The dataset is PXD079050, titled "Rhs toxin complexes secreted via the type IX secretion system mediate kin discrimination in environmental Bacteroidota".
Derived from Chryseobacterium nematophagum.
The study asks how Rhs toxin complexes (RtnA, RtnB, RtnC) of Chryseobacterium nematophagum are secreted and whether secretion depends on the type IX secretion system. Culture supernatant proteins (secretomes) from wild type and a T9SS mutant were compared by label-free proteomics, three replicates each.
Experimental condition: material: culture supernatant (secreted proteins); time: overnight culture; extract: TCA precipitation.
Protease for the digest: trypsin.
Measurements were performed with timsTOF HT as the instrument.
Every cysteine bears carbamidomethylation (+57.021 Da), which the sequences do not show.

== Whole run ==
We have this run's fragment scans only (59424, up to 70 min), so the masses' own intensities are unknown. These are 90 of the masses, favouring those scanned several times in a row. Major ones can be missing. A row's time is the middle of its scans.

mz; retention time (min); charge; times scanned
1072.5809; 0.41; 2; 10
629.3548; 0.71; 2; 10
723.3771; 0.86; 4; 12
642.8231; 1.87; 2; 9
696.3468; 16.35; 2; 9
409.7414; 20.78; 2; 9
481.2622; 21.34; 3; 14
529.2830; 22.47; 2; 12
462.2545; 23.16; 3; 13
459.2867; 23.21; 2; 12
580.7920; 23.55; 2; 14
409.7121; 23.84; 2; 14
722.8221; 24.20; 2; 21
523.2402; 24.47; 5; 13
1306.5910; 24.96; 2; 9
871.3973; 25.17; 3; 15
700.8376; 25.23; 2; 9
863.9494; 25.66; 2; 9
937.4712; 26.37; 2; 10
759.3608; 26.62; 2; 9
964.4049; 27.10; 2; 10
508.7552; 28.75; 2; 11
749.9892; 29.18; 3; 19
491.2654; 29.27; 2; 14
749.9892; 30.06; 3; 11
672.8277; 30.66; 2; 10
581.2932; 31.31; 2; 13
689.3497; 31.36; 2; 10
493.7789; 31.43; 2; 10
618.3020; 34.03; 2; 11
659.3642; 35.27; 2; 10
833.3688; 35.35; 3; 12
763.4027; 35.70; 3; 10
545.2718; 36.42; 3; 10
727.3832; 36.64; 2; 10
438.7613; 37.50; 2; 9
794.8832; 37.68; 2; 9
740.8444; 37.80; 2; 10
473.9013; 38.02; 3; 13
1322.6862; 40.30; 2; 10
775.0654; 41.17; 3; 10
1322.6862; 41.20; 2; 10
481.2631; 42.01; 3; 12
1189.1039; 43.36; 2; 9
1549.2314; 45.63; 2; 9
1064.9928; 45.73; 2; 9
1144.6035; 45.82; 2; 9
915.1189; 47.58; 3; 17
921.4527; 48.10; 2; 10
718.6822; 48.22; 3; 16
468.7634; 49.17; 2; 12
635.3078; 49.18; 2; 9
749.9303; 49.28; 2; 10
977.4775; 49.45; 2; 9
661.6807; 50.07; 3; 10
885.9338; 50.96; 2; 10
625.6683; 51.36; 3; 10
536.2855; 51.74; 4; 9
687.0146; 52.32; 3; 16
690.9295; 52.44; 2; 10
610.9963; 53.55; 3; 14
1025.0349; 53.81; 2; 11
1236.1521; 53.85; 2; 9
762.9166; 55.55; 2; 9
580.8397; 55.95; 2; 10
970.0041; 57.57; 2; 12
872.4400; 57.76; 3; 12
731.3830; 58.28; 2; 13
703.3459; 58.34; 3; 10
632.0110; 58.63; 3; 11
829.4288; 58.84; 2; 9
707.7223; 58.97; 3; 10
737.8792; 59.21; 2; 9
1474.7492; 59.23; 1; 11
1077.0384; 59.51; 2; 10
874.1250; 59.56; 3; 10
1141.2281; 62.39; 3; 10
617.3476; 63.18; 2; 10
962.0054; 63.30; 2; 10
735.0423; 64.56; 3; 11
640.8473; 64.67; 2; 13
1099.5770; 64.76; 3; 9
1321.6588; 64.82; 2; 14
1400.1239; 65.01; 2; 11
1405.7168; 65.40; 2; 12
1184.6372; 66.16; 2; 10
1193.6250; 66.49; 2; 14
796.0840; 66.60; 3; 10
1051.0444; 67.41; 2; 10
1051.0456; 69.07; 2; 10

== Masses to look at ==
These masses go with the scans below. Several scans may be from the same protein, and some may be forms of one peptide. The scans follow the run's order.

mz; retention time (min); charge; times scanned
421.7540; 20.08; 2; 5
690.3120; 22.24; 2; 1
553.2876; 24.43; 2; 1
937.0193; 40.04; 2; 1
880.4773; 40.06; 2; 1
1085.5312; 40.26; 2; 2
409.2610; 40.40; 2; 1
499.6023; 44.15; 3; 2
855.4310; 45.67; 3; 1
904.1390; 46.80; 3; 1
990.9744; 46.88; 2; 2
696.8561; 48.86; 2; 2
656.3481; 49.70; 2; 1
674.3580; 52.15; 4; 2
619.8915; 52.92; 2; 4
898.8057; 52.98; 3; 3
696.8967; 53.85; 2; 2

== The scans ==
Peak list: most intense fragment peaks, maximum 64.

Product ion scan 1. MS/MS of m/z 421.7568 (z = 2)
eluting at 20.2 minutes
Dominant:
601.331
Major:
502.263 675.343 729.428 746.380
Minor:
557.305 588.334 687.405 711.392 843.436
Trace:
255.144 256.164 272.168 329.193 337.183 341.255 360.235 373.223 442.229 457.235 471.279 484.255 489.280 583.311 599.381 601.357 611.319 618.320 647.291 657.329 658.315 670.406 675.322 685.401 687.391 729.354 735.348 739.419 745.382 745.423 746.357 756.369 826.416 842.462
Best match: LKVETPR (99%)
From: TlpA family protein disulfide reductase (D1632_04710, A0A3M7LEG8)
Fragment annotation: {"y2-NH3": 255.14, "y2": 272.17, "b3": 341.26, "y3": 373.22, "y4-H2O": 484.26, "y4": 502.26, "y5": 601.33, "y6": 729.43}

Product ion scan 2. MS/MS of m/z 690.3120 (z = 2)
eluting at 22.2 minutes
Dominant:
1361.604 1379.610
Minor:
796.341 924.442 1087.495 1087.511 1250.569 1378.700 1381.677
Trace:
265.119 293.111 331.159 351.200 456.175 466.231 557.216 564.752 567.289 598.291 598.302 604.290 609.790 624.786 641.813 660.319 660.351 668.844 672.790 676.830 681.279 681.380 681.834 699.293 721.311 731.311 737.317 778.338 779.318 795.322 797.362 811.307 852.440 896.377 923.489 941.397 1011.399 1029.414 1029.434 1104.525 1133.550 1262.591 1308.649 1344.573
Best match: EYYKDNTDFGK (99%)
From: TlpA family protein disulfide reductase (D1632_04710, A0A3M7LEG8)
Fragment annotation: {"a2": 265.12, "b2": 293.11, "y3": 351.20, "b3": 456.18, "y4": 466.23, "b5-H2O": 681.28, "b5": 699.29, "y7-H2O": 778.34, "y7-NH3": 779.32, "b6-H2O": 795.32, "y7": 796.34, "b7-H2O": 896.38, "y8": 924.44, "b8-H2O": 1011.40, "b8": 1029.41, "y9": 1087.51, "y10": 1250.57, "parent": 1379.61}

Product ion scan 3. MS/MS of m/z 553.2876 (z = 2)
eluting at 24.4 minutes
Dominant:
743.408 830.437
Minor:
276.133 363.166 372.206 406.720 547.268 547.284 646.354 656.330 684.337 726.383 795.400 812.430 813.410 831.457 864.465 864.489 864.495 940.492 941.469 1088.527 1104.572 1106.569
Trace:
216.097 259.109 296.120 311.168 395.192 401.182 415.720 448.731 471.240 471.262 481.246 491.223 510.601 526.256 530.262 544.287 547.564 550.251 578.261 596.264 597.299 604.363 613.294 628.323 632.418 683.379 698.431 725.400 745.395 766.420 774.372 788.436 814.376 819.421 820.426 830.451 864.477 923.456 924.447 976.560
Best match: FQSPVNTNAK (99%)
From: TlpA family protein disulfide reductase (D1632_04710, A0A3M7LEG8)
Fragment annotation: {"internal-QS": 216.10, "b2-NH3": 259.11, "b2": 276.13, "b3": 363.17, "y7 2+": 372.21, "y8-H2O 2+": 406.72, "y8 2+": 415.72, "y9-NH3 2+": 471.24, "y5-NH3": 530.26, "parent-H2O 2+": 544.29, "y5": 547.28, "internal-PVNTNA": 597.30, "y6": 646.35, "y7-H2O": 725.40, "y7-NH3": 726.38, "y7": 743.41, "b7": 774.37, "y8-H2O": 812.43, "y8-NH3": 813.41, "y8": 830.44, "y9-H2O": 940.49, "y9-NH3": 941.47}

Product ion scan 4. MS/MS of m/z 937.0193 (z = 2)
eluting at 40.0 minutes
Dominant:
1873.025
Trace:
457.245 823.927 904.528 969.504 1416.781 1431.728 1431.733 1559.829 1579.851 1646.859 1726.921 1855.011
Best match: ILSKPEHVGNVLEYFK (90%)
From: TlpA family protein disulfide reductase (D1632_04710, A0A3M7LEG8)
Fragment annotation: {"y3": 457.25, "y14 2+": 823.93, "b8": 904.53, "y8": 969.50, "b13": 1416.78, "y12": 1431.73, "y13": 1559.83, "b14": 1579.85, "y14": 1646.86, "b15": 1726.92, "parent": 1873.03}

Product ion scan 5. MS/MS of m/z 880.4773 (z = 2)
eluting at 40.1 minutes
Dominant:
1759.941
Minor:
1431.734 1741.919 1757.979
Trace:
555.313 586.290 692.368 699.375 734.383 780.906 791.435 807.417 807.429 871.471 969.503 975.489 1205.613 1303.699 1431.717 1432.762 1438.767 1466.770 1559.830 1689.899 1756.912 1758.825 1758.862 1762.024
Against scan 4, this peptide measures about 113.08 Da lighter. The peaks in common include that scan's y8, y12 and y13. Moved by the same mass: scan 4's b8 to 791.44 (b7 here), b13 to 1303.70 (b12 here), b14 to 1466.77 (b13 here).
Best match: LSKPEHVGNVLEYFK (99%)
From: TlpA family protein disulfide reductase (D1632_04710, A0A3M7LEG8)
Fragment annotation: {"b5": 555.31, "y4": 586.29, "b6": 692.37, "y5": 699.38, "b7": 791.44, "b14 2+": 807.42, "parent-H2O 2+": 871.47, "y8": 969.50, "y10": 1205.61, "b12": 1303.70, "y12": 1431.73, "a13": 1438.77, "b13": 1466.77, "y13": 1559.83, "parent": 1759.94}

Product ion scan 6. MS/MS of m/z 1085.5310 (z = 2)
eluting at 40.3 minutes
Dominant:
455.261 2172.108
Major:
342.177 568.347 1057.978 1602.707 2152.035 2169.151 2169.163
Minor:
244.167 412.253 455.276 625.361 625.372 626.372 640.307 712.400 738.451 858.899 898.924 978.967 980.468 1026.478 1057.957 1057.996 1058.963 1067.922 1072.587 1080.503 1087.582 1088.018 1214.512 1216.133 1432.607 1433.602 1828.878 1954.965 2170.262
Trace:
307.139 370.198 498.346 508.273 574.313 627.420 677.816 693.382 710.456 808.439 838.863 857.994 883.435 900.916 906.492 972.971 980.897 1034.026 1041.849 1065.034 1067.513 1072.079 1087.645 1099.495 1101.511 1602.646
Best match: NVQIIGLSMDTDKN(deam)SYTNR (95%)
From: TlpA family protein disulfide reductase (D1632_04710, A0A3M7LEG8)
Fragment annotation: {"b3": 342.18, "internal-QIIG": 412.25, "b4": 455.26, "b5": 568.35, "b6": 625.36, "y5": 640.31, "a7": 710.46, "b7": 738.45, "y7": 883.44, "y17 2+": 978.97, "y9": 1099.50, "y10": 1214.51, "y12": 1432.61, "y12 iso1": 1433.60, "y14": 1602.71, "y16": 1828.88}

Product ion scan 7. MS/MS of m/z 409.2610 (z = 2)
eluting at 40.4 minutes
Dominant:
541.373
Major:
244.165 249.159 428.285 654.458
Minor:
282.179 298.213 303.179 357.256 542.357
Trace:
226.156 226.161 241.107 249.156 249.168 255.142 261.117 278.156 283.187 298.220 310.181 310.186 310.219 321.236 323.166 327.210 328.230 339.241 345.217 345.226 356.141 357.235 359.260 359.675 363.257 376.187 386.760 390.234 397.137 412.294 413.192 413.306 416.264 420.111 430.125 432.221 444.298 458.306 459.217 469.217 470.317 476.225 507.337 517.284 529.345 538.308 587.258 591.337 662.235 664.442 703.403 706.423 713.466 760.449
Best match: YLIALPK (99%)
From: Uncharacterized protein (D1632_15610, A0A3M7L888)
Fragment annotation: {"y2-H2O": 226.16, "y2": 244.17, "a2": 249.16, "internal-ALP": 282.18, "internal-LIA": 298.21, "y3-H2O": 339.24, "y3": 357.26, "b3": 390.23, "y4": 428.29, "y5": 541.37, "y6": 654.46}

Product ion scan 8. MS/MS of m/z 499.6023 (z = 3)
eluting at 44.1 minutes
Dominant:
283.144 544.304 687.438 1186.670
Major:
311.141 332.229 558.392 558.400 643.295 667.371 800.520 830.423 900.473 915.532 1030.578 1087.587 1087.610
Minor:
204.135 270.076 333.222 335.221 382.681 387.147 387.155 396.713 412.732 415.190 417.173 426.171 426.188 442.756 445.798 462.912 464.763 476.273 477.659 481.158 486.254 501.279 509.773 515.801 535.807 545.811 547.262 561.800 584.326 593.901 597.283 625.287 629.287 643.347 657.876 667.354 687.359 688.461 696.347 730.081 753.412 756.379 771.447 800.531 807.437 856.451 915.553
Best match: YFVGDDLELLKGK (99%)
From: Uncharacterized protein (D1632_15610, A0A3M7L888)
Fragment annotation: {"y2": 204.14, "a2": 283.14, "b2": 311.14, "y3": 332.23, "y6-H2O 2+": 335.22, "y9 2+": 515.80, "y10 2+": 544.30, "y5": 558.40, "y12 2+": 667.37, "y6": 687.44, "y7": 800.52, "y8": 915.55, "y9": 1030.58, "y10": 1087.61, "y11": 1186.67}

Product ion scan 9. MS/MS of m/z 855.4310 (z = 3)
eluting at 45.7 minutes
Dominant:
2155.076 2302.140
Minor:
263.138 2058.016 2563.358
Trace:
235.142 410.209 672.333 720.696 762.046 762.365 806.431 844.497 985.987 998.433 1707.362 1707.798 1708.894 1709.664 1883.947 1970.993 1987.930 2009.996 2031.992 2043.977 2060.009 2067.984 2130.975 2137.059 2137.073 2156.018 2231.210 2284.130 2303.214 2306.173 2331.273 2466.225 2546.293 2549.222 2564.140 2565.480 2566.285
Best match: VYFPSSNNSFTFISENKNVEIK (90%)
From: TlpA family protein disulfide reductase (D1632_04710, A0A3M7LEG8)
Fragment annotation: {"a2": 235.14, "b2": 263.14, "b3": 410.21, "y7": 844.50, "y17 2+": 985.99, "y16": 1883.95, "y17": 1970.99, "y18": 2058.02, "y19-H2O": 2137.06, "y19": 2155.08, "y20-H2O": 2284.13, "y20": 2302.14}

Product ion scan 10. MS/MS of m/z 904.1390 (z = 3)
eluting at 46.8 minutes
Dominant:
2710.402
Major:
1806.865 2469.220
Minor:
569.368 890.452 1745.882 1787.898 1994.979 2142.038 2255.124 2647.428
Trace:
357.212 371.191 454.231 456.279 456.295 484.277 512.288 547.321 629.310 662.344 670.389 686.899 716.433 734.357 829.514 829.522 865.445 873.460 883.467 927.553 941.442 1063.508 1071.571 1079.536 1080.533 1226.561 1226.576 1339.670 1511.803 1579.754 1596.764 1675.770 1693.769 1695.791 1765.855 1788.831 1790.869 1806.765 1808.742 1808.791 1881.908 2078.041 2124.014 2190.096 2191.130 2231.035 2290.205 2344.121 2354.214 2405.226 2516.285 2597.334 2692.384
Best match: IKDVIFLDEANILM(ox)STTQDGSQKK (99%)
From: TlpA family protein disulfide reductase (D1632_04710, A0A3M7LEG8)
Fragment annotation: {"b3": 357.21, "b4": 456.28, "y5": 547.32, "b5": 569.37, "y6": 662.34, "b6": 716.43, "b7": 829.52, "y17 2+": 941.44, "y10": 1079.54, "y10 iso1": 1080.53, "y11": 1226.56, "y22-NH3 2+": 1226.58, "y12": 1339.67, "y17": 1881.91, "y18": 1994.98, "y19-CH4SO": 2078.04, "y19-H2O": 2124.01, "y19": 2142.04, "y20-CH4SO": 2191.13, "y20": 2255.12, "y21-CH4SO": 2290.21, "y21": 2354.21, "y22-CH4SO": 2405.23, "y22": 2469.22, "y23": 2597.33, "parent": 2710.40}

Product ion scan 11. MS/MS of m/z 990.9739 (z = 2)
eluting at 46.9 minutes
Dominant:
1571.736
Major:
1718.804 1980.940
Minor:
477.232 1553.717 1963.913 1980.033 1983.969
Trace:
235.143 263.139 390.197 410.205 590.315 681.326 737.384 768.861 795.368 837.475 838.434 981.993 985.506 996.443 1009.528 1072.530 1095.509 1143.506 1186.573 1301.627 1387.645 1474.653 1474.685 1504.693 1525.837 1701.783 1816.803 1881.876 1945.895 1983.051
Relative to scan 9, the neutral mass is about 583.34 Da lighter. Recurring here: that scan's b2 and b3. Shifted by that mass: that scan's y17 to 1387.65 (y12 here), y18 to 1474.69 (y13 here), y19 to 1571.74 (y14 here), y20 to 1718.80 (y15 here).
Best match: VYFPSSNNSFTFISENK (99%)
From: TlpA family protein disulfide reductase (D1632_04710, A0A3M7LEG8)
Fragment annotation: {"a2": 235.14, "b2": 263.14, "y3": 390.20, "b3": 410.21, "y4": 477.23, "y5": 590.32, "b6": 681.33, "y6": 737.38, "b7": 795.37, "y7": 838.43, "y8": 985.51, "b9": 996.44, "y9": 1072.53, "b10": 1143.51, "y10": 1186.57, "y12": 1387.65, "y13": 1474.69, "b13": 1504.69, "y14-H2O": 1553.72, "y14": 1571.74, "y15-NH3": 1701.78, "y15": 1718.80, "b16-H2O": 1816.80, "y16": 1881.88, "parent": 1980.94}

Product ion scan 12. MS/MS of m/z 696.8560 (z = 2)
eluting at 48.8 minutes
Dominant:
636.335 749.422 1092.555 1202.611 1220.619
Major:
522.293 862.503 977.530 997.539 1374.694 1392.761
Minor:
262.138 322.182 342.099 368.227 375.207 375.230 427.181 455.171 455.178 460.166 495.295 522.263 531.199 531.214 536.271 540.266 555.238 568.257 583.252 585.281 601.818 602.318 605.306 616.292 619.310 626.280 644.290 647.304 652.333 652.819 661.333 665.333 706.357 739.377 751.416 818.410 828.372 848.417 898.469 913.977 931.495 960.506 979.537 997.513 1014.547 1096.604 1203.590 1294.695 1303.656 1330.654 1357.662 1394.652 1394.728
Best match: ATQDDLINFLDK (99%)
From: TlpA family protein disulfide reductase (D1632_04710, A0A3M7LEG8)
Fragment annotation: {"y2": 262.14, "y6 2+": 375.21, "y3": 375.23, "internal-TQDD": 460.17, "y4": 522.29, "b5": 531.20, "a6": 616.29, "y5-NH3": 619.31, "b6-H2O": 626.28, "y5": 636.34, "b6": 644.29, "y11-H2O 2+": 652.33, "y11-NH3 2+": 652.82, "y11 2+": 661.33, "y6": 749.42, "y7": 862.50, "y8-NH3": 960.51, "y8": 977.53, "y9": 1092.56, "y10-H2O": 1202.61, "y10-NH3": 1203.59, "y10": 1220.62, "y11-H2O": 1303.66}

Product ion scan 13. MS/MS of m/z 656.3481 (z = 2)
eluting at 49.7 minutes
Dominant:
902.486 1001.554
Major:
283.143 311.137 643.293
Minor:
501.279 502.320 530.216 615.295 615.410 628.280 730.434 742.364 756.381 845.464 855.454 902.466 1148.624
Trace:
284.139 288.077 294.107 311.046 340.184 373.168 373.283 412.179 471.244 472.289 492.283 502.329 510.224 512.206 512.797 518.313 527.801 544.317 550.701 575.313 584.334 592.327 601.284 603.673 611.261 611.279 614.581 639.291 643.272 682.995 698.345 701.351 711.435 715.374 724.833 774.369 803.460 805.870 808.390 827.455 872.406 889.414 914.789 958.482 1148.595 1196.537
Against scan 8, the neutral mass is about 185.10 Da lighter. Shared peaks include scan 8's b2. Shifted by that mass: scan 8's y7 to 615.41 (y5 here), y8 to 730.43 (y6 here), y9 to 845.46 (y7 here), y10 to 902.49 (y8 here), y11 to 1001.55 (y9 here).
Best match: YFVGDDLELLK (99%)
From: Uncharacterized protein (D1632_15610, A0A3M7L888)
Fragment annotation: {"a2": 283.14, "b2": 311.14, "y3": 373.28, "internal-DLEL": 471.24, "y9 2+": 501.28, "y4": 502.32, "y5": 615.41, "y6": 730.43, "y7-H2O": 827.46, "y7": 845.46, "y8": 902.49, "y9": 1001.55, "y10": 1148.62}

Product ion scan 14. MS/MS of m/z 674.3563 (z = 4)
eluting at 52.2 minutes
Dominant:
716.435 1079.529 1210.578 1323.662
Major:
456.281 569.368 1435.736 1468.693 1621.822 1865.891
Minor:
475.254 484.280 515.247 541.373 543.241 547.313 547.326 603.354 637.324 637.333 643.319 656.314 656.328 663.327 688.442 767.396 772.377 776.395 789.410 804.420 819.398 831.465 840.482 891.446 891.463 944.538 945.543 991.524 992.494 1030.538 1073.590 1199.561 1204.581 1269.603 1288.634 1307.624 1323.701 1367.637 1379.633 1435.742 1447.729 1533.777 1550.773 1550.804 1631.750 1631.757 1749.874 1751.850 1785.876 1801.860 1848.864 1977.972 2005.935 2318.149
Compared with scan 10, the neutral mass is about 16.00 Da lighter. Shared peaks include that scan's b4, b5, b6, y5 and y10. Shifted by that mass: that scan's y11 to 1210.58, y12 to 1323.66, y17 to 1865.89.
Best match: IKDVIFLDEANILMSTTQDGSQKK (99%)
From: TlpA family protein disulfide reductase (D1632_04710, A0A3M7LEG8)
Fragment annotation: {"b4": 456.28, "internal-DVIF": 475.25, "a5": 541.37, "y5": 547.33, "b5": 569.37, "a6": 688.44, "b6": 716.44, "y14-NH3 2+": 767.40, "y8": 891.45, "b8": 944.54, "b8 iso1": 945.54, "y9": 992.49, "b9": 1073.59, "y10": 1079.53, "y11": 1210.58, "y12": 1323.66, "y14-NH3": 1533.78, "y14": 1550.77, "y15": 1621.82, "y17-NH3": 1848.86, "y17": 1865.89}

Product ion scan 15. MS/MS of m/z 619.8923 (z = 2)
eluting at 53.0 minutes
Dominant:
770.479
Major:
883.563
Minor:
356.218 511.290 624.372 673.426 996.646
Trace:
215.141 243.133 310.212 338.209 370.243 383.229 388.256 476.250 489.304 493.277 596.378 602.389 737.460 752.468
Best match: ELILPALTQIK (99%)
From: TlpA family protein disulfide reductase (D1632_04710, A0A3M7LEG8)
Fragment annotation: {"a2": 215.14, "b2": 243.13, "b3-H2O": 338.21, "b3": 356.22, "y3-H2O": 370.24, "internal-PALT": 383.23, "y3": 388.26, "y4": 489.30, "internal-PALTQ": 511.29, "y5": 602.39, "internal-PALTQI": 624.37, "y6": 673.43, "y7-H2O": 752.47, "y7": 770.48, "y8": 883.56, "y9": 996.65}

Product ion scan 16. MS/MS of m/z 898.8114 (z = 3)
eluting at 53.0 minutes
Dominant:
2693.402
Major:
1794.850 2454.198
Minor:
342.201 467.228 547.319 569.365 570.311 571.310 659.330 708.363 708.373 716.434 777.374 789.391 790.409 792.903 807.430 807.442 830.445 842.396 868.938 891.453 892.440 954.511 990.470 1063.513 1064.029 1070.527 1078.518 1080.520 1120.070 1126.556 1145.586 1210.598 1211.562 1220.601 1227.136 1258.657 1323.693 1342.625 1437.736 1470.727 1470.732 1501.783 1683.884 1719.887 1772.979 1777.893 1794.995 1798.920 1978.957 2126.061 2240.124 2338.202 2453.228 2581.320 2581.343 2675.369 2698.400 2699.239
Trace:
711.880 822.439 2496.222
The same neutral mass as scan 14, in a different charge state. The peaks in common include that scan's b5, b6, y5 and y8.
Best match: IKDVIFLDEANILMSTTQDGSQKK (90%)
From: TlpA family protein disulfide reductase (D1632_04710, A0A3M7LEG8)
Fragment annotation: {"y5": 547.32, "b5": 569.37, "b6": 716.43, "y7": 790.41, "y8": 891.45, "y19 2+": 1063.51, "y20 2+": 1120.07, "b22 2+": 1210.60, "b11": 1258.66, "y18": 1978.96, "y19": 2126.06, "y21": 2338.20, "y22": 2453.23, "y23": 2581.32}
Likely interfering peptide: IIDLDTGDFVQIEYR (2+, m/z 898.96): b3 342.20, y3 467.23, b5 570.31, y5 708.36, y6 807.44, y7 954.51, y9 1126.56, y11 1342.63

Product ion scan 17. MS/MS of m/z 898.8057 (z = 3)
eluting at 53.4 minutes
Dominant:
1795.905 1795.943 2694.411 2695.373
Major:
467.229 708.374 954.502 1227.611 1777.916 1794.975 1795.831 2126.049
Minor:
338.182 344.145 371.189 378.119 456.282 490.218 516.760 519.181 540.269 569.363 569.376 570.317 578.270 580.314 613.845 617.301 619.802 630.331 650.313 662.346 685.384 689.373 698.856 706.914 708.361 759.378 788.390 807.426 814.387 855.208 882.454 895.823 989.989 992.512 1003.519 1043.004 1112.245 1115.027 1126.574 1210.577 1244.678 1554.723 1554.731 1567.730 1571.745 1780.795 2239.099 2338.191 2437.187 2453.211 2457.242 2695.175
Same neutral mass as scan 14, at another charge. Shared peaks include scan 14's b4, b5, y9 and y11.
Best match: IKDVIFLDEANILMSTTQDGSQKK (90%)
From: TlpA family protein disulfide reductase (D1632_04710, A0A3M7LEG8)
Fragment annotation: {"b4": 456.28, "y10 2+": 540.27, "b5": 569.36, "y6": 662.35, "y18 2+": 989.99, "y9": 992.51, "y11": 1210.58, "y19": 2126.05, "y20": 2239.10, "y21": 2338.19, "y22": 2453.21, "parent": 2694.41}

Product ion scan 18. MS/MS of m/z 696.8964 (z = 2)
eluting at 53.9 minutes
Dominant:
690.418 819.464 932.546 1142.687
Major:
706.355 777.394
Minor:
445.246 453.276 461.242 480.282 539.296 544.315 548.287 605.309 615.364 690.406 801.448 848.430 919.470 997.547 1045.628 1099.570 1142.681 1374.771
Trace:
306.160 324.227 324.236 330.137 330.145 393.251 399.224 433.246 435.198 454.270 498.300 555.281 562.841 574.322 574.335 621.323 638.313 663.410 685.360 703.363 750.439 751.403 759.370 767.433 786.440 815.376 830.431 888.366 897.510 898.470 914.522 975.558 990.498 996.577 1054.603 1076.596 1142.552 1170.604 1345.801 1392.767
Best match: YSPLLEPISFVK (99%)
From: Uncharacterized protein (D1632_15610, A0A3M7L888)
Fragment annotation: {"internal-PLL": 324.23, "b3-H2O": 330.15, "y3": 393.25, "a4": 433.25, "internal-PISF": 445.25, "b4": 461.24, "y4": 480.28, "internal-PISFV": 544.32, "y10-H2O 2+": 562.84, "b5": 574.32, "y11 2+": 615.36, "internal-PLLEPI": 663.41, "b6-H2O": 685.36, "y6": 690.42, "b6": 703.36, "y7-H2O": 801.45, "y7": 819.46, "y8-H2O": 914.52, "y8": 932.55, "y9": 1045.63, "y10": 1142.68}

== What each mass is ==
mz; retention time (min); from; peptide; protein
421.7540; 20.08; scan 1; LKVETPR; TlpA family protein disulfide reductase (A0A3M7LEG8)
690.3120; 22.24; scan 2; EYYKDNTDFGK; TlpA family protein disulfide reductase (A0A3M7LEG8)
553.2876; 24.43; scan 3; FQSPVNTNAK; TlpA family protein disulfide reductase (A0A3M7LEG8)
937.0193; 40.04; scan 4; ILSKPEHVGNVLEYFK; TlpA family protein disulfide reductase (A0A3M7LEG8)
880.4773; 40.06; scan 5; LSKPEHVGNVLEYFK; TlpA family protein disulfide reductase (A0A3M7LEG8)
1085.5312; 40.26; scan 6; NVQIIGLSMDTDKN(deam)SYTNR; TlpA family protein disulfide reductase (A0A3M7LEG8)
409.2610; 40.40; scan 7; YLIALPK; Uncharacterized protein (A0A3M7L888)
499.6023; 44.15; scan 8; YFVGDDLELLKGK; Uncharacterized protein (A0A3M7L888)
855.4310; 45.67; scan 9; VYFPSSNNSFTFISENKNVEIK; TlpA family protein disulfide reductase (A0A3M7LEG8)
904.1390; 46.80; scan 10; IKDVIFLDEANILM(ox)STTQDGSQKK; TlpA family protein disulfide reductase (A0A3M7LEG8)
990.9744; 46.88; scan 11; VYFPSSNNSFTFISENK; TlpA family protein disulfide reductase (A0A3M7LEG8)
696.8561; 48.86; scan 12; ATQDDLINFLDK; TlpA family protein disulfide reductase (A0A3M7LEG8)
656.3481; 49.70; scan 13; YFVGDDLELLK; Uncharacterized protein (A0A3M7L888)
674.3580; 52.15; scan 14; IKDVIFLDEANILMSTTQDGSQKK; TlpA family protein disulfide reductase (A0A3M7LEG8)
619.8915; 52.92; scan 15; ELILPALTQIK; TlpA family protein disulfide reductase (A0A3M7LEG8)
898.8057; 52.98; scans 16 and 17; IKDVIFLDEANILMSTTQDGSQKK; TlpA family protein disulfide reductase (A0A3M7LEG8)
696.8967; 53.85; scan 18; YSPLLEPISFVK; Uncharacterized protein (A0A3M7L888)

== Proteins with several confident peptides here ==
- Scans 1, 2, 3, 4, 5, 6, 9, 10, 11, 12, 14, 15, 16 and 17: 11 peptides of TlpA family protein disulfide reductase (D1632_04710, A0A3M7LEG8). These scans cover residues 72-93, 101-146, 189-200, 238-244, 304-313, 353-371 and 411-426 of its 428 residues.
- Scans 7, 8, 13 and 18: 4 peptides of Uncharacterized protein (D1632_15610, A0A3M7L888). These scans cover residues 29-48 and 163-174 of its 273 residues.